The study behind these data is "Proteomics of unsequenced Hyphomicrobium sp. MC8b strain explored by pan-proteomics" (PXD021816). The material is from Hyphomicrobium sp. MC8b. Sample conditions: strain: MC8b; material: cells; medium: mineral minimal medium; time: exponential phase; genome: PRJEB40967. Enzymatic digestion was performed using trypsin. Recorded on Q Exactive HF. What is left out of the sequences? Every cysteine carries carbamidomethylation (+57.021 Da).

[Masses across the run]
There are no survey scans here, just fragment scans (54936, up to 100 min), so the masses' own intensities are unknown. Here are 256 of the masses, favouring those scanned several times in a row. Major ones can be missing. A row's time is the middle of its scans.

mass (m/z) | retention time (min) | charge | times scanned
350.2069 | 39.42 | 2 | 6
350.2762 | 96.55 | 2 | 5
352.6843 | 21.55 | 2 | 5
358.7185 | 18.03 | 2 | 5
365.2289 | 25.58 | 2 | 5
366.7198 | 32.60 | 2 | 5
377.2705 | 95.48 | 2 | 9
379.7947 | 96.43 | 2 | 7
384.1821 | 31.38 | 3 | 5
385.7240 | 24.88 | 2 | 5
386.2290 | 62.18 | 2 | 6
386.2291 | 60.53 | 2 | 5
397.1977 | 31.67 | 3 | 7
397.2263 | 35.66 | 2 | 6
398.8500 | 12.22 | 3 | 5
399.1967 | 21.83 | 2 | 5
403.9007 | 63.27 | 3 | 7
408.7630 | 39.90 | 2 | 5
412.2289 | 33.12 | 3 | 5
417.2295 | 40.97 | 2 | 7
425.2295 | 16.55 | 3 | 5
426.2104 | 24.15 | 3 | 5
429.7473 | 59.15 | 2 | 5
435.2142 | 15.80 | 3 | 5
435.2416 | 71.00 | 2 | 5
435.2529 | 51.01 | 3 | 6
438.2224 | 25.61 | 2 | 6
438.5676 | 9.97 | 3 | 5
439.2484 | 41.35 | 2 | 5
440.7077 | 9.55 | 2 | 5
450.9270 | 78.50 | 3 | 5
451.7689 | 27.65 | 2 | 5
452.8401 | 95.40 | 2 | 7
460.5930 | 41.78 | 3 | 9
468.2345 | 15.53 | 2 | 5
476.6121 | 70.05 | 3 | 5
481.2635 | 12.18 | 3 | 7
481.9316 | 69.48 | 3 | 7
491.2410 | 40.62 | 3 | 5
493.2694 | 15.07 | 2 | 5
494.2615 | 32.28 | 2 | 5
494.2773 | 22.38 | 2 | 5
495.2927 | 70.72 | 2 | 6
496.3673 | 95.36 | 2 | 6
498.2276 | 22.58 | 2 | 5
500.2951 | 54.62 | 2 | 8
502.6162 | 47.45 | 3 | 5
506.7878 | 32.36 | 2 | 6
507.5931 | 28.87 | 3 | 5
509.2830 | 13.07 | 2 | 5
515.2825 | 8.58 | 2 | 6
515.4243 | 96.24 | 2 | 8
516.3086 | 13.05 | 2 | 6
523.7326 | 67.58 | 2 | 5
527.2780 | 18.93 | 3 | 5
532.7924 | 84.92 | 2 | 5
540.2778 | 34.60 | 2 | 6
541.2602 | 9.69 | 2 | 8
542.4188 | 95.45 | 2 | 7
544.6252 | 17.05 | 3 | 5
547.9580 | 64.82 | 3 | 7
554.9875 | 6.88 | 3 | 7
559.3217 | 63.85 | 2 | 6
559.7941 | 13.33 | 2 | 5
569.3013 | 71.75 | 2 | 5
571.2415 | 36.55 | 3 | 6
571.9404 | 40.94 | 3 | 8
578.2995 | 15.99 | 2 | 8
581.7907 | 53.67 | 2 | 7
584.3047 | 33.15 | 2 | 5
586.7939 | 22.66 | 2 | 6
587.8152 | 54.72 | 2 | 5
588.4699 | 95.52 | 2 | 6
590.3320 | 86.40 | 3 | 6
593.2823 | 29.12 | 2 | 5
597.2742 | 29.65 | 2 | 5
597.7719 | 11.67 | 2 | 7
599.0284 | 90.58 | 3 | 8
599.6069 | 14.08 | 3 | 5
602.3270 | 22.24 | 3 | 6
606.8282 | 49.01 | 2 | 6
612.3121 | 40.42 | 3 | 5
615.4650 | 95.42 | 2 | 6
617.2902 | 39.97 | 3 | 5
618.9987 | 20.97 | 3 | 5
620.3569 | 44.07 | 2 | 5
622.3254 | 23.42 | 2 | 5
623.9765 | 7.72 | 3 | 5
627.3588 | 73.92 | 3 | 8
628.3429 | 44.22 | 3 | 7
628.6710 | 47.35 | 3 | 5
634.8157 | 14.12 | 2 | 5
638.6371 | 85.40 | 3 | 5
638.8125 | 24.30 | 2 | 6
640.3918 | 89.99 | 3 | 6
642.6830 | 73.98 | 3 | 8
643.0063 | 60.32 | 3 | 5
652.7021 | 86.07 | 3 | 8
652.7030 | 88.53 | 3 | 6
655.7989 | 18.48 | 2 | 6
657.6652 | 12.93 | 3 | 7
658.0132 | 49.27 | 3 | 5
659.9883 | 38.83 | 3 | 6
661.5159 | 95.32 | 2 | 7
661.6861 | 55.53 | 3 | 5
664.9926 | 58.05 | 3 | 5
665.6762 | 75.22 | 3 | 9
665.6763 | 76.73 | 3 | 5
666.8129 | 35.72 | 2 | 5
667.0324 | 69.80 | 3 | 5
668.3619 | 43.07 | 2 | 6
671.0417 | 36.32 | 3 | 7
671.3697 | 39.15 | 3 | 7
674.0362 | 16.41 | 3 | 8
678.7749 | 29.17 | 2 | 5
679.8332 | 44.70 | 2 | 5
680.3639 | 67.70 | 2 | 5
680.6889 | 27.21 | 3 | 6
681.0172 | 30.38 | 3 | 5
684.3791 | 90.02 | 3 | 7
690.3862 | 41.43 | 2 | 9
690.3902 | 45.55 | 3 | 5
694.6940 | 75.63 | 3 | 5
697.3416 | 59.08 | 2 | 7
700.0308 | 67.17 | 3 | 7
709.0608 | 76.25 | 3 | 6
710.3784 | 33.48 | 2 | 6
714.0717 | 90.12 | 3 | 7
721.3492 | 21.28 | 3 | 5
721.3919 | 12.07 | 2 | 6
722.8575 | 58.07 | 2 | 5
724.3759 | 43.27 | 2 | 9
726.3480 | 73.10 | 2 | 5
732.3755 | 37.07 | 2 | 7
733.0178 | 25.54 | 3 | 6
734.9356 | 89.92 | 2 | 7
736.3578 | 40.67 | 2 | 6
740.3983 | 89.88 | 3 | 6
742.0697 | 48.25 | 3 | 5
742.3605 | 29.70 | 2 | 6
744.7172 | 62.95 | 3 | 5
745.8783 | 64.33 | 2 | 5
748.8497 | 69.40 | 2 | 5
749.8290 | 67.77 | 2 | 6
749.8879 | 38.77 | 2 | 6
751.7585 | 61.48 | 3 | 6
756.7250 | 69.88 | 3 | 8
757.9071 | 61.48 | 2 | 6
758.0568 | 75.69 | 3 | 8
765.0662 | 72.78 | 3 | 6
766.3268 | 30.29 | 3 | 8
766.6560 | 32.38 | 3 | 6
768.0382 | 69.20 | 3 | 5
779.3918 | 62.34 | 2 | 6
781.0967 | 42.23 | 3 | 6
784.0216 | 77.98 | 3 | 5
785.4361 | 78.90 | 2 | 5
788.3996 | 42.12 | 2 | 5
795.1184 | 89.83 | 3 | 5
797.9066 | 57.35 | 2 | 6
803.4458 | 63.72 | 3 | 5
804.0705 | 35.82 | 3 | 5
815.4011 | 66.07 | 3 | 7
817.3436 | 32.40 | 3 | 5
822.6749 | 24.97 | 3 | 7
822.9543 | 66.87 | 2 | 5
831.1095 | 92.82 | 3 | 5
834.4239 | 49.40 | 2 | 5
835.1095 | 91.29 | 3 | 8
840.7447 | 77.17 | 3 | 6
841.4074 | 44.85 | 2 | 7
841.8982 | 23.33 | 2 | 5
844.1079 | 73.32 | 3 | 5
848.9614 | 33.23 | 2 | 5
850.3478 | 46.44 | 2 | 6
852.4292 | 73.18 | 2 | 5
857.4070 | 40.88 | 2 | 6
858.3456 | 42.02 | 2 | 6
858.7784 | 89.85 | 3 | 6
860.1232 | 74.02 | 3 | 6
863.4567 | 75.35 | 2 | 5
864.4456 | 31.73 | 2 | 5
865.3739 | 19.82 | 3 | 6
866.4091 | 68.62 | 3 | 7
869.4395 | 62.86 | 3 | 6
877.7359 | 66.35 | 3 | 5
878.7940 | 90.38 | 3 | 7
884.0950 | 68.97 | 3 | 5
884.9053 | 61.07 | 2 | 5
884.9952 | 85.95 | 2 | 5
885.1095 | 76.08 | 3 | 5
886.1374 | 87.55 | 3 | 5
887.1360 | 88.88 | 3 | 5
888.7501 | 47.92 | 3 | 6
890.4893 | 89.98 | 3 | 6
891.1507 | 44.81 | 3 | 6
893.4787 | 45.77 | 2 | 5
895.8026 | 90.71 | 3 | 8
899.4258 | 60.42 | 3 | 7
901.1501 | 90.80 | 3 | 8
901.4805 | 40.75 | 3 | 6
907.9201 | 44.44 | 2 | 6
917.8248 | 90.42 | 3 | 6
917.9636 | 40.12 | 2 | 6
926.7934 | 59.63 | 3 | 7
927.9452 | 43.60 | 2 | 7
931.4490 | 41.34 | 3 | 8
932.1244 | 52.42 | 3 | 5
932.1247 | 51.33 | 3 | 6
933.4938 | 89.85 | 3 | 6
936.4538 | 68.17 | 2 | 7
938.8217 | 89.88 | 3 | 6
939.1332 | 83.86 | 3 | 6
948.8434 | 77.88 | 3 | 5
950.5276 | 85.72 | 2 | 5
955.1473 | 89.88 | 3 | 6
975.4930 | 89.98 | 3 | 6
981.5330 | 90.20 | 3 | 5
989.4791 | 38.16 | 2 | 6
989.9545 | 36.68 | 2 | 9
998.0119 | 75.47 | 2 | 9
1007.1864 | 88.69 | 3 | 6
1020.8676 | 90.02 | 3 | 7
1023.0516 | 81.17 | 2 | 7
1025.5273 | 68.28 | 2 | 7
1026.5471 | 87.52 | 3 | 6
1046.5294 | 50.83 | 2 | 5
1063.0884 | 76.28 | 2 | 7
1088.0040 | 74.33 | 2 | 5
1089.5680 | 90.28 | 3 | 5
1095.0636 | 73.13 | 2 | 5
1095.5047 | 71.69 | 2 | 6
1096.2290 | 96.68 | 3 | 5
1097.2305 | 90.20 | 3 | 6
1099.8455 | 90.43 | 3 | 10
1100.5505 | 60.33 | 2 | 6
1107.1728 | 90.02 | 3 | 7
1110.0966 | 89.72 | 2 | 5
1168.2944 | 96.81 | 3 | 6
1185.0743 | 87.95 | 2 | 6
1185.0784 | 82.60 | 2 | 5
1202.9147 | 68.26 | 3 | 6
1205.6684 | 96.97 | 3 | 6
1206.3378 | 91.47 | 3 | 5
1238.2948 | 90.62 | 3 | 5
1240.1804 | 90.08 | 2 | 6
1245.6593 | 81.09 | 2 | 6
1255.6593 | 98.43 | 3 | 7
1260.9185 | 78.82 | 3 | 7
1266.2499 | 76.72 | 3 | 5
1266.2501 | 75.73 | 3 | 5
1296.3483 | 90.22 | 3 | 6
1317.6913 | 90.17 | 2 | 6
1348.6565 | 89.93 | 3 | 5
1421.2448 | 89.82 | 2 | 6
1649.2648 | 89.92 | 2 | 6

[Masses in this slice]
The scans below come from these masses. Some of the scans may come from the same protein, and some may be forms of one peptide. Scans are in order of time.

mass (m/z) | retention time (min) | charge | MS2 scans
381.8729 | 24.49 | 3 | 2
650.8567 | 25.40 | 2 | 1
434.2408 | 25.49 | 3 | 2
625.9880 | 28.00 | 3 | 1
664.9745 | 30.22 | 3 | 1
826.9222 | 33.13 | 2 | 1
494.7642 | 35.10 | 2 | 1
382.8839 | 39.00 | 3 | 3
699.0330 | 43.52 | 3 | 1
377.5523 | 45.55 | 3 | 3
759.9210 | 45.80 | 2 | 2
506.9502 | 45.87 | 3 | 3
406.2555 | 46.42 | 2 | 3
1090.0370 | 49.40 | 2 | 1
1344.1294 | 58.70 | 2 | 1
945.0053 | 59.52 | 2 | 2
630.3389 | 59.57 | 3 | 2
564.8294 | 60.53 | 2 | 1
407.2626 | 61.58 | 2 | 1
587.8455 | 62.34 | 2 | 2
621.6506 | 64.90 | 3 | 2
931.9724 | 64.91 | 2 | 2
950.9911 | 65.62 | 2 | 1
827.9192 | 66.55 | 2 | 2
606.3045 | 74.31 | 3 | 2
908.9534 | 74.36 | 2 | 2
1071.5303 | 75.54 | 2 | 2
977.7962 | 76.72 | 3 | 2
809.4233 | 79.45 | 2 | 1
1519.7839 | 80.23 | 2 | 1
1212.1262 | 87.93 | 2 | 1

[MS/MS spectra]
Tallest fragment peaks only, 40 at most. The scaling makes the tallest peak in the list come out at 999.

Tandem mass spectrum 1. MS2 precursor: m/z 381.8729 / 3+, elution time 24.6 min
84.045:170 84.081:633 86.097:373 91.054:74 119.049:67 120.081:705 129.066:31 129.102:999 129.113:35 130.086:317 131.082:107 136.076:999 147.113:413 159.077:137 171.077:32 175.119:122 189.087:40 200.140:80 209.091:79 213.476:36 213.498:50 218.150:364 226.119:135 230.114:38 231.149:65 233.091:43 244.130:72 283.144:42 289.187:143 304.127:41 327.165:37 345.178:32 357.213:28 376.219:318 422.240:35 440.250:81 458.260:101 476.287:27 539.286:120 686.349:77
What each peak is: 84.08 [immonium K-NH3], 86.10 [immonium L/I], 120.08 [immonium F], 129.10 [y1-H2O], 130.09 [y1-NH3], 131.08 [int SA-CO], 136.08 [immonium Y], 147.11 [y1], 159.08 [int SA], 189.09 [a2], 200.14 [y2-H2O], 218.15 [y2], 230.11 [int SAA], 244.13 [int DK], 289.19 [y3], 327.17 [b3-H2O], 345.18 [b3], 357.21 [int DKI], 376.22 [y4], 440.25 [b4-H2O], 458.26 [b4], 539.29 [y5], 686.35 [y6]
Likeliest peptide: TDKIFYSAAK
Confidence in the match: 0.99
From: Phosphoribosylformylglycinamidine synthase subunit PurL (purL, N0BCX1, Hyphomicrobium denitrificans)

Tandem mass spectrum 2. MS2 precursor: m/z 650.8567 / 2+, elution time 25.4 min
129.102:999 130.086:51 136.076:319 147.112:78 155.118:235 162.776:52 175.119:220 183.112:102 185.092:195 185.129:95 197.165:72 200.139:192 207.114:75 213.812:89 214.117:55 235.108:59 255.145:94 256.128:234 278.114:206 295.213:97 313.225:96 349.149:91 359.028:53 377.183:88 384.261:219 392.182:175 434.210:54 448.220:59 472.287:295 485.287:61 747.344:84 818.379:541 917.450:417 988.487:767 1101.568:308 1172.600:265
What each peak is: 175.12 [y1], 183.11 [b2-NH3], 185.13 [int AI], 200.14 [b2], 255.15 [y2-NH3], 295.21 [b3-H2O], 313.23 [b3], 384.26 [b4], 472.29 [y4], 747.34 [y6], 818.38 [y7], 917.45 [y8], 988.49 [y9], 1101.57 [y10], 1172.60 [y11]
Likeliest peptide: KAIAVACDVTPR
Confidence in the match: 0.50
Also possible: KALAVACDVTPR 0.50
I/L variants: identical fragment masses.
From: Phosphoribosylformylglycinamidine synthase subunit PurL (purL, N0BCX1, Hyphomicrobium denitrificans)

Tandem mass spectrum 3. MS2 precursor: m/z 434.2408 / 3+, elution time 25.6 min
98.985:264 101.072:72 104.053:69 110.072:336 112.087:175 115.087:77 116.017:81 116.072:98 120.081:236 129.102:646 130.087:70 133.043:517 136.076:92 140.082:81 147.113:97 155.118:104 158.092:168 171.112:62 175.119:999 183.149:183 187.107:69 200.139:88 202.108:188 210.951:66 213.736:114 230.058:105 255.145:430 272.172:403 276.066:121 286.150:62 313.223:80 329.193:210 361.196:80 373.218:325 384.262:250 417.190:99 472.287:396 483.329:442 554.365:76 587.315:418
What each peak is: 112.09 [immonium R-NH3], 133.04 [immonium C(cam)], 158.09 [y1-NH3], 171.11 [int AV], 175.12 [y1], 200.14 [b2], 255.15 [y2-NH3], 272.17 [y2], 276.07 [int CD], 313.22 [b3], 373.22 [y3], 384.26 [b4], 472.29 [y4], 483.33 [b5], 554.37 [b6], 587.32 [y5]
Likeliest peptide: KAIAVACDVTPR
Confidence in the match: 0.50
Also possible: KALAVACDVTPR 0.50
I/L variants: identical fragment masses.
From: Phosphoribosylformylglycinamidine synthase subunit PurL (purL, N0BCX1, Hyphomicrobium denitrificans)

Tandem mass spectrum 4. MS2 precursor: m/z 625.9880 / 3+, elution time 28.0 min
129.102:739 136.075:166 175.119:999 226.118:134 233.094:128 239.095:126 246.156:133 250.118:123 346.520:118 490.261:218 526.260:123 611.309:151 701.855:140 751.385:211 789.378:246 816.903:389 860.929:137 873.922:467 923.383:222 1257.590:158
What each peak is: 175.12 [y1], 226.12 [b2-NH3], 490.26 [y4], 701.86 [y12 2+], 751.39 [y13 2+], 789.38 [y7], 816.90 [y14 2+], 873.92 [y15 2+]
Likeliest peptide: KNMVESQIRPSDVTDR with an M+1 precursor
Confidence in the match: 0.90
From: Protein-L-isoaspartate O-methyltransferase (SAMN04488557_1837, A0A1I7NET9, Hyphomicrobium facile)

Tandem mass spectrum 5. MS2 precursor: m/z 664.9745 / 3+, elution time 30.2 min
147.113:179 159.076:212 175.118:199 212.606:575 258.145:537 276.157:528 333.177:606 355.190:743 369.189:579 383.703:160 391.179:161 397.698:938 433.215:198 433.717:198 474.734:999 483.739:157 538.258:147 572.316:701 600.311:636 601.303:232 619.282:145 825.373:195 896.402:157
What each peak is: 147.11 [y1], 159.08 [b2], 258.15 [y2-H2O], 276.16 [y2], 369.19 [b7 2+], 391.18 [y3], 397.70 [b8 2+], 433.22 [b9 2+], 433.72 [b9 2+ isotope], 474.73 [b10-H2O 2+], 483.74 [b10 2+], 538.26 [y4], 572.32 [a6], 600.31 [b6], 619.28 [b13-H2O 2+], 825.37 [y7], 896.40 [y8]
Likeliest peptide: TGRDGIHGATMASAEFDEK
Confidence in the match: 0.99
From: Phosphoribosylformylglycinamidine synthase subunit PurL (purL, N0BCX1, Hyphomicrobium denitrificans)

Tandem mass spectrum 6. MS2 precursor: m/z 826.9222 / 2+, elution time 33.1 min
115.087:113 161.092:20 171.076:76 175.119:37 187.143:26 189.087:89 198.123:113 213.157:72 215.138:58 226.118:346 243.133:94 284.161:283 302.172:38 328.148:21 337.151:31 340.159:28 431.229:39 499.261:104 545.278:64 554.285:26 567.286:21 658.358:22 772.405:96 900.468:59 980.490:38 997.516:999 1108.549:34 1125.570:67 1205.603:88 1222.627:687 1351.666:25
What each peak is: no ion series assigned
Likeliest peptide: no reliable match

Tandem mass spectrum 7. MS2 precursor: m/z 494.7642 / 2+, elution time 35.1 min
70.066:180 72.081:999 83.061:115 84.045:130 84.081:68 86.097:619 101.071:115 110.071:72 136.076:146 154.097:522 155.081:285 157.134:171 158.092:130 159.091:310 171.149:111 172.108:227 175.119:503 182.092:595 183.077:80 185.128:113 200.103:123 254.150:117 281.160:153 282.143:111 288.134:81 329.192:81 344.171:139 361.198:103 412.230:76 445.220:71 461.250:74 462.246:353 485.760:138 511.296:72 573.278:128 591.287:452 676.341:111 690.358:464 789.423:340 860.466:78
What each peak is: 72.08 [immonium V], 84.05 [immonium E-H2O], 101.07 [a1], 158.09 [y1-NH3], 159.09 [immonium W], 172.11 [a2], 175.12 [y1], 182.09 [b2-H2O], 183.08 [b2-NH3], 200.10 [b2], 281.16 [b3-H2O], 282.14 [b3-NH3], 288.13 [int TW], 344.17 [y2-NH3], 361.20 [y2], 445.22 [y3-NH3], 462.25 [y3], 485.76 [p-H2O 2+], 573.28 [y4-H2O], 591.29 [y4], 690.36 [y5], 789.42 [y6], 860.47 [y7]
Likeliest peptide: QAVVETWR
Confidence in the match: 0.99
From: Phosphoribosylformylglycinamidine synthase subunit PurL (purL, N0BCX1, Hyphomicrobium denitrificans)

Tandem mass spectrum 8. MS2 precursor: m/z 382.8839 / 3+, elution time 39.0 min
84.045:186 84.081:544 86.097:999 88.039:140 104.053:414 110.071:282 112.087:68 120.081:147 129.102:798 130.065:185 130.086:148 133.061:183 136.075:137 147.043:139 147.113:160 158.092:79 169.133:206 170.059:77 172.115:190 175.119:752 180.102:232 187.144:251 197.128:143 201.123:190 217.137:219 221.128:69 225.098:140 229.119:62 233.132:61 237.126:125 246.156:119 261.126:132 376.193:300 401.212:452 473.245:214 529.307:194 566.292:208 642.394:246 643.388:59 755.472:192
What each peak is: 84.05 [immonium E-H2O], 84.08 [immonium K-NH3], 86.10 [immonium L/I], 104.05 [immonium M], 112.09 [immonium R-NH3], 158.09 [y1-NH3], 175.12 [y1], 197.13 [b2-CH4SO], 233.13 [a2], 261.13 [b2], 401.21 [y3], 529.31 [y4], 642.39 [y5], 755.47 [y6]
Likeliest peptide: M[Oxidation]LMILKPER
Confidence in the match: 0.95
From: Phosphoribosylformylglycinamidine synthase subunit PurL (purL, N0BCX1, Hyphomicrobium denitrificans)

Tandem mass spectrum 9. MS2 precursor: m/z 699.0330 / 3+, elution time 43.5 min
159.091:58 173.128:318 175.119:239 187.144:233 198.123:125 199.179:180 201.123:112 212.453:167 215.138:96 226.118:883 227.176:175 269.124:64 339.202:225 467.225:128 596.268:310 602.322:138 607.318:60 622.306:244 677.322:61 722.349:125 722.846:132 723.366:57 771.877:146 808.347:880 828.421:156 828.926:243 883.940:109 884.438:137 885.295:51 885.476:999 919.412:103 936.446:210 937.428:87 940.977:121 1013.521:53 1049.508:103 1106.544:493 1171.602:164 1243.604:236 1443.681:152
What each peak is: 175.12 [y1], 187.14 [a2], 198.12 [int PQ-CO], 215.14 [b2], 226.12 [int PQ], 339.20 [int PQI], 467.23 [y3], 596.27 [y4], 622.31 [y10 2+], 722.35 [y12 2+], 722.85 [y12 2+ isotope], 771.88 [y13 2+], 808.35 [y6], 828.42 [y14 2+], 828.93 [y14 2+ isotope], 883.94 [y15-NH3 2+], 884.44 [y15-NH3 2+ isotope], 919.41 [y7-NH3], 936.45 [y7], 940.98 [y16 2+], 1106.54 [y9], 1243.60 [y10], 1443.68 [y12]
Likeliest peptide: ITPQIVAEHGLKPDEYER
Confidence in the match: 0.99
From: a variant or close relative of Phosphoribosylformylglycinamidine synthase subunit PurL (purL, N0BCX1, Hyphomicrobium denitrificans)

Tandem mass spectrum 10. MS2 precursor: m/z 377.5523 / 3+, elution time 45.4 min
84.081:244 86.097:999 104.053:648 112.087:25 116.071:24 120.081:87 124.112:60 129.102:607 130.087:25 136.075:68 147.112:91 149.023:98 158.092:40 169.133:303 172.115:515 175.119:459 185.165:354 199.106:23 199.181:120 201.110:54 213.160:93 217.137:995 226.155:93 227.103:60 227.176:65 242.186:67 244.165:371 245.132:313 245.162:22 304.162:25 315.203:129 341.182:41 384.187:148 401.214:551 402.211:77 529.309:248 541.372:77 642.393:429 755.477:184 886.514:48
Compared with scan 8, the neutral mass is about 15.99 Da lighter. Shared peaks include that scan's y1, y3, y4, y5 and y6. Moved by the same mass: that scan's b2 to 245.13.
What each peak is: 84.08 [immonium K-NH3], 86.10 [immonium L/I], 104.05 [immonium M], 112.09 [immonium R-NH3], 158.09 [y1-NH3], 175.12 [y1], 199.11 [int PE-CO], 199.18 [int IL-CO], 201.11 [y3 2+], 217.14 [a2], 226.16 [int KP], 227.10 [int PE], 227.18 [int IL], 242.19 [int LK], 245.13 [b2], 304.16 [y2], 384.19 [y3-NH3], 401.21 [y3], 529.31 [y4], 642.39 [y5], 755.48 [y6], 886.51 [y7]
Likeliest peptide: MLMILKPER
Confidence in the match: 0.99
From: Phosphoribosylformylglycinamidine synthase subunit PurL (purL, N0BCX1, Hyphomicrobium denitrificans)

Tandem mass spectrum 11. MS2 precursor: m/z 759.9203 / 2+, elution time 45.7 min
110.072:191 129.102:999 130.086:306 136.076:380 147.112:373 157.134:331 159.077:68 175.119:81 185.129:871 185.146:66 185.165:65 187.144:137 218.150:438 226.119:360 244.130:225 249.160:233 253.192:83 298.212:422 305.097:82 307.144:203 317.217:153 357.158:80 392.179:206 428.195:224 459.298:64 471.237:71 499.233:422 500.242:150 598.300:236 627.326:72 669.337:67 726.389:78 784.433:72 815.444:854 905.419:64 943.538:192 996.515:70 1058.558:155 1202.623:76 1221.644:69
What each peak is: 129.10 [y1-H2O], 130.09 [y1-NH3], 136.08 [immonium Y], 147.11 [y1], 157.13 [a2], 185.13 [b2], 218.15 [y2], 226.12 [int PGA], 244.13 [int DK], 298.21 [b3], 317.22 [y3], 357.16 [int PGAM], 392.18 [int LYD], 428.20 [int PGAMA], 459.30 [y5], 499.23 [int PGAMAA], 815.44 [y9], 943.54 [y10], 1058.56 [y11], 1202.62 [b12]
Likeliest peptide: LALYDKPGAMAAVAK
Confidence in the match: 0.99
From: Homoserine dehydrogenase (HYPDE_29868, N0B3T6, Hyphomicrobium denitrificans)

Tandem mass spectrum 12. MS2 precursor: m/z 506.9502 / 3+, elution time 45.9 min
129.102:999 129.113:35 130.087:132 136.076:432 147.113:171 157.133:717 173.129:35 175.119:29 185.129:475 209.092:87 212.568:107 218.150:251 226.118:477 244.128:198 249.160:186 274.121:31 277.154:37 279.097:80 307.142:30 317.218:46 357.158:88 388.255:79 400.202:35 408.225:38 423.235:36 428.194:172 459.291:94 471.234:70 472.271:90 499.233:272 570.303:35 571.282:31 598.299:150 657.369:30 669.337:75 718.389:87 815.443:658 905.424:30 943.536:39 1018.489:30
The same neutral mass as scan 11, in a different charge state and at about the same time. Shared peaks include that scan's b2, y1, y2, y3, y5, y9 and y10.
What each peak is: 129.10 [y1-H2O], 130.09 [y1-NH3], 136.08 [immonium Y], 147.11 [y1], 157.13 [a2], 185.13 [b2], 218.15 [y2], 226.12 [int PGA], 244.13 [int DK], 249.16 [int LY-CO], 274.12 [int AMA], 277.15 [int LY], 279.10 [int YD], 317.22 [y3], 357.16 [int PGAM], 388.26 [y4], 408.23 [y9 2+], 428.19 [int PGAMA], 459.29 [y5], 472.27 [y10 2+], 499.23 [int PGAMAA], 718.39 [y8], 815.44 [y9], 943.54 [y10]
Likeliest peptide: LALYDKPGAMAAVAK
Confidence in the match: 0.99
From: Homoserine dehydrogenase (HYPDE_29868, N0B3T6, Hyphomicrobium denitrificans)

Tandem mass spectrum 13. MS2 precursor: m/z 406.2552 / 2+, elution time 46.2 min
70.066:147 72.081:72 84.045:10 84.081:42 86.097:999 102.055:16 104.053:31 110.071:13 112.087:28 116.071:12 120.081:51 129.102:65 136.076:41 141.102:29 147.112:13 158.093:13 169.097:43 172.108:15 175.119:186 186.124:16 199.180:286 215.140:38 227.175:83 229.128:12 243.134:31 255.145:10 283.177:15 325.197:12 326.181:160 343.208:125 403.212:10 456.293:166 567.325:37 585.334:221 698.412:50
What each peak is: 70.07 [immonium P], 84.05 [immonium E-H2O], 86.10 [immonium L/I], 102.06 [immonium E], 112.09 [immonium R-NH3], 141.10 [int PA-CO], 158.09 [y1-NH3], 169.10 [int PA], 175.12 [y1], 199.18 [a2], 215.14 [int LE-CO], 227.18 [b2], 229.13 [y2-NH3], 243.13 [int LE], 325.20 [y3-H2O], 326.18 [y3-NH3], 343.21 [y3], 456.29 [y4], 567.33 [y5-H2O], 585.33 [y5], 698.41 [y6]
Likeliest peptide: LLELPAR
Confidence in the match: 0.99
From: Phosphoribosylformylglycinamidine synthase subunit PurL (purL, N0BCX1, Hyphomicrobium denitrificans)

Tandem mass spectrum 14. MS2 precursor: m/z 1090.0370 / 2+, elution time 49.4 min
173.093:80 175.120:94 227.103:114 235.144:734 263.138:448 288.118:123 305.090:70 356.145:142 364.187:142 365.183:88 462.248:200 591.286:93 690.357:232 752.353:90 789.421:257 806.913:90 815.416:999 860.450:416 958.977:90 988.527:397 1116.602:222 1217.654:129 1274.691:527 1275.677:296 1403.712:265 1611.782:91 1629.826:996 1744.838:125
Relative to scan 7, the neutral mass is about 1190.55 Da heavier. Shared peaks include scan 7's y1, y3, y4, y5, y6 and y7.
What each peak is: 173.09 [int TA], 175.12 [y1], 227.10 [int PE], 235.14 [a2], 263.14 [b2], 288.12 [int TAD], 356.15 [int PEE], 364.19 [b3], 462.25 [y3], 591.29 [y4], 690.36 [y5], 789.42 [y6], 806.91 [y14-NH3 2+], 815.42 [y14 2+], 860.45 [y7], 958.98 [y17 2+], 988.53 [y8], 1116.60 [y9], 1217.65 [y10], 1274.69 [y11], 1403.71 [y12], 1611.78 [y14-H2O], 1629.83 [y14], 1744.84 [y15]
Likeliest peptide: YVTADPEEGTKQAVVETWR
Confidence in the match: 0.99
From: Phosphoribosylformylglycinamidine synthase subunit PurL (purL, N0BCX1, Hyphomicrobium denitrificans)

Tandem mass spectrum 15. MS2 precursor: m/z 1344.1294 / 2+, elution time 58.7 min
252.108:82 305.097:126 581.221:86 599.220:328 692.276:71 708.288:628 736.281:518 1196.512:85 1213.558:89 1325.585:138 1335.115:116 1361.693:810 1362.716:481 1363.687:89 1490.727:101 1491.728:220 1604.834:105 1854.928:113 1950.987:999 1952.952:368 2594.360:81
What each peak is: 252.11 [int HN], 599.22 [b5], 708.29 [a6], 736.28 [b6], 1196.51 [b10], 1335.12 [p-NH3 2+], 1361.69 [y14], 1490.73 [y15], 1491.73 [y15 isotope], 1950.99 [y19]
Likeliest peptide: MESHNHPSYIEPFQGAATGVGGIMR with an M+1 precursor
Confidence in the match: 0.60
From: Phosphoribosylformylglycinamidine synthase subunit PurL (purL, N0BCX1, Hyphomicrobium denitrificans), if the peptide is right

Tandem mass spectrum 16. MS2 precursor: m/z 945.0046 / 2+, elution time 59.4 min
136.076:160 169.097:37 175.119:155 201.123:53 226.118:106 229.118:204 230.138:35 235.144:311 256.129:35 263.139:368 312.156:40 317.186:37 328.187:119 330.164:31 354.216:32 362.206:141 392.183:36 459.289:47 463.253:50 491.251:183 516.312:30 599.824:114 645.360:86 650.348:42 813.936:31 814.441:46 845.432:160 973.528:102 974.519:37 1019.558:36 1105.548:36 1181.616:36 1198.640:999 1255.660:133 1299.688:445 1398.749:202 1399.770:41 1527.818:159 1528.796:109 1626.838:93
What each peak is: 136.08 [immonium Y], 175.12 [y1], 201.12 [int VT], 226.12 [int PQ], 229.12 [int VE], 235.14 [a2], 263.14 [b2], 312.16 [int EVT-H2O], 328.19 [int VVE], 330.16 [int EVT], 354.22 [int PQK], 362.21 [b3], 463.25 [a4], 491.25 [b4], 516.31 [y4], 599.82 [y10 2+], 645.36 [y5], 650.35 [y11 2+], 813.94 [y14 2+], 814.44 [y14 2+ isotope], 845.43 [y7], 973.53 [y8], 1181.62 [y10-NH3], 1198.64 [y10], 1299.69 [y11], 1398.75 [y12]
Likeliest peptide: YVVEVTPQKAEEVLER
Confidence in the match: 0.99
From: Phosphoribosylformylglycinamidine synthase subunit PurL (purL, N0BCX1, Hyphomicrobium denitrificans)

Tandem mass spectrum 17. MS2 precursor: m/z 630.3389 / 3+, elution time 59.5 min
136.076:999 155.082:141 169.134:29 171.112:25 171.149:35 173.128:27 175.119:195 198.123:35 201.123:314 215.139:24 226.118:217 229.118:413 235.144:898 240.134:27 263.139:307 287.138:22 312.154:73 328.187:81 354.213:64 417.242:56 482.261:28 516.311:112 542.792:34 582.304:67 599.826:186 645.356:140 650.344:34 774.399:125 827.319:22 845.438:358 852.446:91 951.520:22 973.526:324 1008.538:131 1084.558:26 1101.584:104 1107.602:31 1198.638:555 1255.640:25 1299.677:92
Same neutral mass as scan 16, at another charge and at about the same time. Shared peaks include that scan's y4, y5, y7, y8, y10, y10 2+, y11 and y11 2+.
What each peak is: 136.08 [immonium Y], 173.13 [int VT-CO], 175.12 [y1], 198.12 [int PQ-CO], 201.12 [int VT], 226.12 [int PQ], 229.12 [int VE], 235.14 [a2], 263.14 [b2], 287.14 [y2-NH3], 328.19 [int VVE], 354.21 [int PQK], 417.24 [y3], 516.31 [y4], 542.79 [y9-NH3 2+], 599.83 [y10 2+], 645.36 [y5], 650.34 [y11 2+], 774.40 [y6], 845.44 [y7], 973.53 [y8], 1084.56 [y9-NH3], 1101.58 [y9], 1198.64 [y10], 1299.68 [y11]
Likeliest peptide: YVVEVTPQKAEEVLER
Confidence in the match: 0.99
From: Phosphoribosylformylglycinamidine synthase subunit PurL (purL, N0BCX1, Hyphomicrobium denitrificans)

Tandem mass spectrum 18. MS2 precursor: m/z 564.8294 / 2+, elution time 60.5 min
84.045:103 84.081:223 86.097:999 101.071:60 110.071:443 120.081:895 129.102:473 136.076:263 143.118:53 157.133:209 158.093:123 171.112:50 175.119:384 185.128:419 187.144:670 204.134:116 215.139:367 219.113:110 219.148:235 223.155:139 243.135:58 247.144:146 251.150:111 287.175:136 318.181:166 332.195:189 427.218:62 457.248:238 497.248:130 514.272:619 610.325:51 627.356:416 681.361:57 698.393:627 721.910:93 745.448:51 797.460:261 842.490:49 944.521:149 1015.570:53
What each peak is: 86.10 [immonium L/I], 120.08 [immonium F], 143.12 [int VA-CO], 157.13 [a2], 158.09 [y1-NH3], 171.11 [int VA], 175.12 [y1], 185.13 [b2], 219.11 [int AF], 219.15 [int FV-CO], 247.14 [int FV], 318.18 [int AFV], 332.20 [b3], 457.25 [y4], 497.25 [y5-NH3], 514.27 [y5], 610.33 [y6-NH3], 627.36 [y6], 681.36 [y7-NH3], 698.39 [y7], 797.46 [y8], 944.52 [y9], 1015.57 [y10]
Likeliest peptide: IAFVALGPANR
Confidence in the match: 0.99
From: 40-residue YVTN family beta-propeller repeat protein (HYPDE_31343, N0B4L4, Hyphomicrobium denitrificans)

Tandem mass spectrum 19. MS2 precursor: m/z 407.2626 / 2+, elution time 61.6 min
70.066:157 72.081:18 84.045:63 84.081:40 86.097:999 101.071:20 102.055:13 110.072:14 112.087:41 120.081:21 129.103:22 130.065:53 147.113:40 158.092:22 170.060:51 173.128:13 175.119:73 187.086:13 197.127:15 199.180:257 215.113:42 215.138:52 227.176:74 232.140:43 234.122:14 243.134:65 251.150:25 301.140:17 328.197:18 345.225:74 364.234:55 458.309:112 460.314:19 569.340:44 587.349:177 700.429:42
What each peak is: 84.05 [immonium E-H2O], 86.10 [immonium L/I], 102.06 [immonium E], 112.09 [immonium R-NH3], 158.09 [y1-NH3], 175.12 [y1], 199.18 [a2], 215.11 [y2-NH3], 215.14 [int LE-CO], 227.18 [b2], 232.14 [y2], 243.13 [int LE], 328.20 [y3-NH3], 345.23 [y3], 458.31 [y4], 569.34 [y5-H2O], 587.35 [y5], 700.43 [y6]
Likeliest peptide: LLEILGR
Confidence in the match: 0.65
Also possible: ILEIIGR 0.30
I/L variants: identical fragment masses.
From: Phosphoribosylformylglycinamidine synthase subunit PurL (purL, N0BCX1, Hyphomicrobium denitrificans)

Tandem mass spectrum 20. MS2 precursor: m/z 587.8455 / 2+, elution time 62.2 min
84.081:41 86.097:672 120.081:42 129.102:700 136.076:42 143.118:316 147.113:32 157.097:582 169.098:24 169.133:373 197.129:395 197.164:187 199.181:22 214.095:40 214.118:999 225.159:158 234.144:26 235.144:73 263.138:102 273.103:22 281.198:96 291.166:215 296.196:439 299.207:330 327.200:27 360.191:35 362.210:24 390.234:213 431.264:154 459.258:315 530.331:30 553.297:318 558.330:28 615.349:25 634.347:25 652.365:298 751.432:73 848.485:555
What each peak is: 84.08 [immonium K-NH3], 86.10 [immonium L/I], 129.10 [a2], 136.08 [immonium Y], 147.11 [y1], 157.10 [b2], 169.13 [int PV-CO], 197.13 [int PV], 214.12 [b3], 234.14 [y2], 235.14 [int VY-CO], 263.14 [int VY], 291.17 [y3], 296.20 [int PVV], 299.21 [a4], 327.20 [b4], 390.23 [y4], 459.26 [int PVVY], 553.30 [y5], 558.33 [int PVVYV], 615.35 [int PVVYVG], 652.37 [y6], 751.43 [y7], 848.49 [y8]
Likeliest peptide: GVGLPVVYVGSK
Confidence in the match: 0.99
From: Phosphoribosylformylglycinamidine synthase subunit PurL (purL, N0BCX1, Hyphomicrobium denitrificans)

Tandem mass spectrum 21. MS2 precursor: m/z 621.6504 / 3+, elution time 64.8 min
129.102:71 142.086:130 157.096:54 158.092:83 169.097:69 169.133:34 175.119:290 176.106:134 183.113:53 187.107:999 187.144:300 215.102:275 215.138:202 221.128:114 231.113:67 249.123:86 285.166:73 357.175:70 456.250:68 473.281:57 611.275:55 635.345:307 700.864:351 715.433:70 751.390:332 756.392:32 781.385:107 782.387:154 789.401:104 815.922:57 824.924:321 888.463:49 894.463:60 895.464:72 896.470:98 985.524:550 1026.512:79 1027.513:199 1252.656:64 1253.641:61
What each peak is: 158.09 [y1-NH3], 175.12 [y1], 187.11 [a2], 215.10 [b2], 221.13 [int FT-CO], 231.11 [int FT-H2O], 249.12 [int FT], 285.17 [int GAR], 473.28 [y4], 635.35 [y12 2+], 700.86 [y13 2+], 751.39 [y14 2+], 789.40 [y7], 815.92 [y15-H2O 2+], 824.92 [y15 2+], 888.46 [y8], 985.52 [y9], 1252.66 [y12-NH3]
Likeliest peptide: DVFTMGARPVANMNALR
Confidence in the match: 0.99
From: Phosphoribosylformylglycinamidine synthase subunit PurL (purL, N0BCX1, Hyphomicrobium denitrificans)

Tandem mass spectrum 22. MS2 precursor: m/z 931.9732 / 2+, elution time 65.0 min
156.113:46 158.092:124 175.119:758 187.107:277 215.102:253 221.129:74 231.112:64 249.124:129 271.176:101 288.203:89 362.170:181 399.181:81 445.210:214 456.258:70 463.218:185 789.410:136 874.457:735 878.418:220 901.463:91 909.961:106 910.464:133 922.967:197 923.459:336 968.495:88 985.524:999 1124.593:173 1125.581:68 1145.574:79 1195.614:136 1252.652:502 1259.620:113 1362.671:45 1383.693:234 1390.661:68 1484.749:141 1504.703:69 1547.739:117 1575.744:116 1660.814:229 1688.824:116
The same neutral mass as scan 21, at another charge and at about the same time. Shared peaks include scan 21's b2, y1, y7 and y9.
What each peak is: 158.09 [y1-NH3], 175.12 [y1], 187.11 [a2], 215.10 [b2], 221.13 [int FT-CO], 231.11 [int FT-H2O], 249.12 [int FT], 271.18 [y2-NH3], 288.20 [y2], 362.17 [b3], 445.21 [b4-H2O], 456.26 [y4-NH3], 463.22 [b4], 789.41 [y7], 874.46 [y16 2+], 878.42 [b8], 922.97 [p-H2O 2+], 923.46 [p-NH3 2+], 968.50 [y9-NH3], 985.52 [y9], 1124.59 [y10-NH3], 1145.57 [b11], 1252.65 [y12-NH3], 1259.62 [b12], 1362.67 [a13], 1383.69 [y13-NH3], 1390.66 [b13], 1484.75 [y14-NH3], 1504.70 [b14], 1547.74 [a15], 1575.74 [b15], 1688.82 [b16]
Likeliest peptide: DVFTMGARPVANMNALR
Confidence in the match: 0.99
From: Phosphoribosylformylglycinamidine synthase subunit PurL (purL, N0BCX1, Hyphomicrobium denitrificans)

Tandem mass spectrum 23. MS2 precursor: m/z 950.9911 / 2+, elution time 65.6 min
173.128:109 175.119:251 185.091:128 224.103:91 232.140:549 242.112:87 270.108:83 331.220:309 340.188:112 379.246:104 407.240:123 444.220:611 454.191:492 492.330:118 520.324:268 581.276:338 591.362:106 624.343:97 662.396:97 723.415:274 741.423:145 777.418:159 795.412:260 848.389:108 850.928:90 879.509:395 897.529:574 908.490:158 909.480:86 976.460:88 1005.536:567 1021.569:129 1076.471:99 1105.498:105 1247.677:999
What each peak is: 173.13 [a2], 175.12 [y1], 185.09 [int PS], 224.10 [int PSG-H2O], 232.14 [y2], 242.11 [int PSG], 270.11 [int GPD], 340.19 [int PEL], 444.22 [y4], 454.19 [int PSGPD], 581.28 [y5], 624.34 [y11 2+], 795.41 [y7], 850.93 [y16 2+], 908.49 [y8], 1021.57 [y9], 1247.68 [y11]
Likeliest peptide: SLPSGPDPELLTLHPDGR
Confidence in the match: 0.99
From: 40-residue YVTN family beta-propeller repeat protein (HYPDE_31343, N0B4L4, Hyphomicrobium denitrificans)
Further peaks fit a co-eluting peptide: VIGHLAADLDPLGLADRR, 2+, precursor 951.53. Ions: 331.22 [y2], 407.24 [b4], 520.32 [b5], 591.36 [b6], 662.40 [b7], 777.42 [b8], 897.53 [y8], 1005.54 [b10]

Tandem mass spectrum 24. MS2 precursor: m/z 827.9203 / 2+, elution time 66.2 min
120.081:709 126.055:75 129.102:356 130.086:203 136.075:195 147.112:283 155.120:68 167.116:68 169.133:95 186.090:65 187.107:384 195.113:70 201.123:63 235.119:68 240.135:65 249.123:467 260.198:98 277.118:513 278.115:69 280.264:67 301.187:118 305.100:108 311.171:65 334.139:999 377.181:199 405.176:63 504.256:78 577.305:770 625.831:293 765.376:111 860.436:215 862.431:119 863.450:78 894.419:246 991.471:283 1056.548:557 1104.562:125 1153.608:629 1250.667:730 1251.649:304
What each peak is: no ion series assigned
Likeliest peptide: unknown

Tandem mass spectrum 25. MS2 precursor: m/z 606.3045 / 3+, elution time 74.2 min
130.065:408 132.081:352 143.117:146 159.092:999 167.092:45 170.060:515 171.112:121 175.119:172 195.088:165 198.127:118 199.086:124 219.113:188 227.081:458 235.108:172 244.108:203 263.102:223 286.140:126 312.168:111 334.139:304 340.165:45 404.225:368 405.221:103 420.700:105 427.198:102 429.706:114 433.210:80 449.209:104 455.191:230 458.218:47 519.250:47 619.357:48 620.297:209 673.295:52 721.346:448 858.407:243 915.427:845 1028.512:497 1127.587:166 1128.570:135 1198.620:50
What each peak is: 143.12 [int GL-CO], 159.09 [immonium W], 167.09 [int GH-CO], 171.11 [int GL], 175.12 [y1], 195.09 [int GH], 219.11 [int FA], 235.11 [int DF-CO], 244.11 [b2], 263.10 [int DF], 286.14 [int GLD], 334.14 [int DFA], 404.23 [y3], 420.70 [y7-H2O 2+], 429.71 [y7 2+], 433.21 [int GLDF], 449.21 [y8-H2O 2+], 455.19 [int HTTD], 458.22 [y8 2+], 519.25 [y4], 620.30 [y5], 721.35 [y6], 858.41 [y7], 915.43 [y8], 1028.51 [y9], 1127.59 [y10], 1198.62 [y11]
Likeliest peptide: WGLDFAVIGHTTDTQR
Confidence in the match: 0.99
From: Phosphoribosylformylglycinamidine synthase subunit PurL (purL, N0BCX1, Hyphomicrobium denitrificans)

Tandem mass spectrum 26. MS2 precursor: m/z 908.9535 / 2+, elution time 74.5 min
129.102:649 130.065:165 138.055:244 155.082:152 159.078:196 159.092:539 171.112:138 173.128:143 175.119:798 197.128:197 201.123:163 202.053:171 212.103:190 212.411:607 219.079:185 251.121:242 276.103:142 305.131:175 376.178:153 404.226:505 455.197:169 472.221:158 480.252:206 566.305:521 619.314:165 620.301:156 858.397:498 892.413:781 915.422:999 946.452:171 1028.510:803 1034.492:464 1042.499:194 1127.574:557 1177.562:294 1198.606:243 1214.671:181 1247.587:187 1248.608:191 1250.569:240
The same neutral mass as scan 25, in a different charge state and at about the same time. Shared peaks include that scan's y1, y3, y5, y7, y8, y9, y10 and y11.
What each peak is: 159.09 [immonium W], 171.11 [int GL], 175.12 [y1], 404.23 [y3], 472.22 [b4], 620.30 [y5], 858.40 [y7], 915.42 [y8], 1028.51 [y9], 1127.57 [y10], 1198.61 [y11]
Likeliest peptide: WGLDFAVIGHTTDTQR
Confidence in the match: 0.99
From: Phosphoribosylformylglycinamidine synthase subunit PurL (purL, N0BCX1, Hyphomicrobium denitrificans)

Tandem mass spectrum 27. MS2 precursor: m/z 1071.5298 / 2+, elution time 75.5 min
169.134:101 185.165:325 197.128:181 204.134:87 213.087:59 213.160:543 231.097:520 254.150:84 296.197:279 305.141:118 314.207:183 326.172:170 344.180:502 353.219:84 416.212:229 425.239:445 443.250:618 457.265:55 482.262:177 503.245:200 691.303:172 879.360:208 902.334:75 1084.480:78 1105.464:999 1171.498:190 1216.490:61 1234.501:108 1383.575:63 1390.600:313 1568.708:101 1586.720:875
What each peak is: 169.13 [int PV-CO], 185.17 [a2], 197.13 [int PV], 204.13 [y2], 213.09 [int PD], 213.16 [b2], 231.10 [int TE], 254.15 [int PVG], 296.20 [b3-H2O], 314.21 [b3], 326.17 [int VEP], 344.18 [int ITE], 353.22 [int PVGV], 416.21 [y4], 425.24 [b4-H2O], 443.25 [b4], 457.27 [int ITEI], 482.26 [int PVGVE], 503.25 [y5], 691.30 [y7], 879.36 [y9], 1105.46 [y11], 1216.49 [y12-H2O], 1234.50 [y12], 1390.60 [y14], 1568.71 [y16-H2O], 1586.72 [y16]
Likeliest peptide: VITEIPVGVEPEGMGMSPDGK
Confidence in the match: 0.80
Also possible: VLTEIPVGVEPEGMGMSPDGK 0.20
I/L variants: identical fragment masses.
From: 40-residue YVTN family beta-propeller repeat protein (HYPDE_31343, N0B4L4, Hyphomicrobium denitrificans)

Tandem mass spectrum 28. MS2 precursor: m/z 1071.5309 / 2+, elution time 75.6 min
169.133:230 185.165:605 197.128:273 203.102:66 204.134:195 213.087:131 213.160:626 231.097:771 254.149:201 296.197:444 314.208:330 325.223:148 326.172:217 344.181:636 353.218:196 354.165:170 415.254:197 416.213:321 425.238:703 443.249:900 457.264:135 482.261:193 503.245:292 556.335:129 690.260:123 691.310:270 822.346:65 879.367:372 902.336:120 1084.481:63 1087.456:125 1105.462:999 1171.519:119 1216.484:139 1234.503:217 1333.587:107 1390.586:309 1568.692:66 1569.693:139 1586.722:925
What each peak is: 169.13 [int PV-CO], 185.17 [a2], 197.13 [int PV], 203.10 [int TE-CO], 204.13 [y2], 213.09 [int PD], 213.16 [b2], 231.10 [int TE], 254.15 [int PVG], 296.20 [b3-H2O], 314.21 [b3], 326.17 [int VEP], 344.18 [int ITE], 353.22 [int PVGV], 415.25 [a4], 416.21 [y4], 425.24 [b4-H2O], 443.25 [b4], 457.26 [int ITEI], 482.26 [int PVGVE], 503.25 [y5], 556.34 [b5], 691.31 [y7], 822.35 [y8], 879.37 [y9], 1087.46 [y11-H2O], 1105.46 [y11], 1216.48 [y12-H2O], 1234.50 [y12], 1390.59 [y14], 1568.69 [y16-H2O], 1569.69 [y16-NH3], 1586.72 [y16]
Likeliest peptide: VITEIPVGVEPEGMGMSPDGK
Confidence in the match: 0.80
Also possible: VLTEIPVGVEPEGMGMSPDGK 0.20
I/L variants: identical fragment masses.
From: 40-residue YVTN family beta-propeller repeat protein (HYPDE_31343, N0B4L4, Hyphomicrobium denitrificans)

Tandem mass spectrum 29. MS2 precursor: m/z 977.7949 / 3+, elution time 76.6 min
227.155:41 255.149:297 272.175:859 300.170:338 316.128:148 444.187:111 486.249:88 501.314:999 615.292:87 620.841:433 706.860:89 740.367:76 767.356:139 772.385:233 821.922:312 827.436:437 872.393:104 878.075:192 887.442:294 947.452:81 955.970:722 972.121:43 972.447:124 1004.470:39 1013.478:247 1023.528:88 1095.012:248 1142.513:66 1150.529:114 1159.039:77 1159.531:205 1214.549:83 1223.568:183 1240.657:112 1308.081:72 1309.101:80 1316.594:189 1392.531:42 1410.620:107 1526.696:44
What each peak is: 272.18 [a2], 300.17 [b2], 316.13 [int WE], 444.19 [int WEQ], 486.25 [b3], 501.31 [y5], 615.29 [b4], 620.84 [y13 2+], 706.86 [y15 2+], 772.39 [y16 2+], 821.92 [y17 2+], 827.44 [y9], 878.08 [y24 3+], 887.44 [y18 2+], 947.45 [y19-NH3 2+], 955.97 [y19 2+], 972.12 [p-NH3 3+], 1004.47 [y20-H2O 2+], 1013.48 [y20 2+], 1023.53 [y11-NH3], 1095.01 [y21 2+], 1150.53 [y22-NH3 2+], 1159.04 [y22 2+], 1159.53 [y22 2+ isotope], 1214.55 [y23-H2O 2+], 1223.57 [y23 2+], 1308.08 [y24-NH3 2+], 1316.59 [y24 2+]
Likeliest peptide: WIWEQYDHMVMGDTVGRPGGDAGVVR
Confidence in the match: 0.99
From: Phosphoribosylformylglycinamidine synthase subunit PurL (purL, N0BCX1, Hyphomicrobium denitrificans)

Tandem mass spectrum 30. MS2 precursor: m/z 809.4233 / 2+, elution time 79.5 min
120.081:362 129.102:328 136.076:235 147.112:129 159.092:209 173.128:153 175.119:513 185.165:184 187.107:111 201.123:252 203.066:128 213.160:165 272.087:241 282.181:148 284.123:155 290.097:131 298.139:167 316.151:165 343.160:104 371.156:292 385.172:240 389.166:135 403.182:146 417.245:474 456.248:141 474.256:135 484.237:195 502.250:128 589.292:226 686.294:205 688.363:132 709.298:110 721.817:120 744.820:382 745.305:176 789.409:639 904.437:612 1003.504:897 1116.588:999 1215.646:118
What each peak is: no ion series assigned
Likeliest peptide: unassigned

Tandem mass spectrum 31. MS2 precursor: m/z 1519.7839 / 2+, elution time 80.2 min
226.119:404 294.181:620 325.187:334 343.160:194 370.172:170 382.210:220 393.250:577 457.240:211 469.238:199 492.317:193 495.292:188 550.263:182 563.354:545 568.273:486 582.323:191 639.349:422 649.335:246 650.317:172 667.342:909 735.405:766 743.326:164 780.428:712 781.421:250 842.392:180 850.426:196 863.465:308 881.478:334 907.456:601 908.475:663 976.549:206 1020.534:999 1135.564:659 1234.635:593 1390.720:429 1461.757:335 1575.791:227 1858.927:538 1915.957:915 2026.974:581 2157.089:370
What each peak is: 294.18 [y2], 343.16 [int PTSG], 393.25 [y3], 492.32 [y4], 563.35 [y5], 735.41 [y7], 850.43 [y8], 907.46 [y9], 1020.53 [y10], 1135.56 [y11], 1234.64 [y12], 1390.72 [y14], 1461.76 [y15], 1575.79 [y16], 1858.93 [y19], 1915.96 [y20], 2026.97 [y21-NH3], 2157.09 [y22]
Likeliest peptide: TLPTSGPKVIQGPGENAGVVDLGDGDAVVFK with an M+1 precursor
Confidence in the match: 0.80
Also possible: TLPTSGPKVIQ[Deamidated]GPGENAGVVDLGDGDAVVFK 0.05
Either deamidation, or the instrument picked a heavier isotope.
From: a variant or close relative of Phosphoribosylformylglycinamidine synthase subunit PurL (purL, N0BCX1, Hyphomicrobium denitrificans)

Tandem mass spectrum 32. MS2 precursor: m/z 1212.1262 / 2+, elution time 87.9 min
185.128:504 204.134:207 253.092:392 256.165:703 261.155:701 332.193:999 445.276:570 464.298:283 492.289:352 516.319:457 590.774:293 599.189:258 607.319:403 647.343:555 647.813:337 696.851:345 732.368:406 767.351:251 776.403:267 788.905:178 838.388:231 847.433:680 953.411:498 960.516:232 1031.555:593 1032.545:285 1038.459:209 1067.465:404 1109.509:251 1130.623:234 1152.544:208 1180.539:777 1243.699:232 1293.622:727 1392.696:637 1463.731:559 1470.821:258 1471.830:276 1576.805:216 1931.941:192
What each peak is: 185.13 [b2], 204.13 [y2], 253.09 [int HD], 256.17 [b3], 261.16 [y3], 332.19 [y4], 445.28 [y5], 464.30 [a5], 492.29 [b5], 516.32 [y6], 590.77 [b12 2+], 607.32 [b6], 696.85 [b14 2+], 732.37 [b15 2+], 767.35 [b7], 776.40 [y8], 788.91 [b16 2+], 838.39 [b8], 847.43 [y9], 953.41 [b9], 960.52 [y10], 1031.56 [y11], 1067.47 [b11], 1130.62 [y12], 1152.54 [a12], 1180.54 [b12], 1243.70 [y13], 1293.62 [b13], 1392.70 [b14], 1463.73 [b15], 1470.82 [y16], 1471.83 [y16 isotope], 1576.81 [b16], 1931.94 [y20]
Likeliest peptide: ALAVHDCADGGLLVAIAEMALAGGK
Confidence in the match: 0.50
Also possible: ALAVHDCADGGLIVAIAEMALAGGK 0.50
I/L variants: identical fragment masses.
From: Phosphoribosylformylglycinamidine synthase subunit PurL (purL, N0BCX1, Hyphomicrobium denitrificans)

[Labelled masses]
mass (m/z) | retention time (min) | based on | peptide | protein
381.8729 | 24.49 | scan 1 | TDKIFYSAAK | purL
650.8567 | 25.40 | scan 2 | KAIAVACDVTPR (I or L uncertain) | purL
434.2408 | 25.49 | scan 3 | KAIAVACDVTPR (I or L uncertain) | purL
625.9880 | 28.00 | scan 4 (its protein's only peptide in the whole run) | KNMVESQIRPSDVTDR with an M+1 precursor | Protein-L-isoaspartate O-methyltransferase (A0A1I7NET9) (rests on one peptide)
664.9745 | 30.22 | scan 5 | TGRDGIHGATMASAEFDEK | purL
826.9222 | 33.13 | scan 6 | no label | -
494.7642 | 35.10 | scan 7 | QAVVETWR | purL
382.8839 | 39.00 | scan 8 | M[Oxidation]LMILKPER | purL
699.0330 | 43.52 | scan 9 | ITPQIVAEHGLKPDEYER | a variant or close relative of purL
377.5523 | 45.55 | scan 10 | MLMILKPER | purL
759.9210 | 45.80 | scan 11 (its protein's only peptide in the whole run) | LALYDKPGAMAAVAK | Homoserine dehydrogenase (N0B3T6) (rests on one peptide)
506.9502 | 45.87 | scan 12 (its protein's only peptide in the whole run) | LALYDKPGAMAAVAK | Homoserine dehydrogenase (N0B3T6) (rests on one peptide)
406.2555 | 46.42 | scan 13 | LLELPAR | purL
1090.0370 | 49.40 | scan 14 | YVTADPEEGTKQAVVETWR | purL
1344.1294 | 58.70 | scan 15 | MESHNHPSYIEPFQGAATGVGGIMR with an M+1 precursor (uncertain) | purL, if the peptide is right
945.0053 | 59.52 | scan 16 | YVVEVTPQKAEEVLER | purL
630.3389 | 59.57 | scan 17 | YVVEVTPQKAEEVLER | purL
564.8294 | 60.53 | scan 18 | IAFVALGPANR | 40-residue YVTN family beta-propeller repeat protein (N0B4L4)
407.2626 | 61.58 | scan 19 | LLEILGR (I or L uncertain) | purL
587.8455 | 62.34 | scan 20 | GVGLPVVYVGSK | purL
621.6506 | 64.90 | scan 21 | DVFTMGARPVANMNALR | purL
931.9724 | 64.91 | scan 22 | DVFTMGARPVANMNALR | purL
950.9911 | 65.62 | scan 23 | SLPSGPDPELLTLHPDGR | 40-residue YVTN family beta-propeller repeat protein (N0B4L4)
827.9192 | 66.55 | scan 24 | no label | -
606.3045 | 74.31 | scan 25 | WGLDFAVIGHTTDTQR | purL
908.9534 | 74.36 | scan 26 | WGLDFAVIGHTTDTQR | purL
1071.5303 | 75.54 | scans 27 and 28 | VITEIPVGVEPEGMGMSPDGK (I or L uncertain) | 40-residue YVTN family beta-propeller repeat protein (N0B4L4)
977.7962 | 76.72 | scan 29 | WIWEQYDHMVMGDTVGRPGGDAGVVR | purL
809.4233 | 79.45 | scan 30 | no label | -
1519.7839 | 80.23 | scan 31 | TLPTSGPKVIQGPGENAGVVDLGDGDAVVFK with an M+1 precursor (uncertain) | a variant or close relative of purL
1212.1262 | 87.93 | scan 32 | ALAVHDCADGGLLVAIAEMALAGGK (I or L uncertain) | purL

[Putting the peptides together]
- Scans 1, 2, 3, 5, 7, 8, 9, 10, 13, 14, 16, 17, 19, 20, 21, 22, 25, 26, 29, 31 and 32: 16 peptides of Phosphoribosylformylglycinamidine synthase subunit PurL (purL, N0BCX1, Hyphomicrobium denitrificans) or of its close relatives. Scan 15 may belong here too.
- Scans 18, 23, 27 and 28: 3 peptides of 40-residue YVTN family beta-propeller repeat protein (HYPDE_31343, N0B4L4, Hyphomicrobium denitrificans). These scans cover residues 118-135, 157-177 and 270-280 of its 351 residues.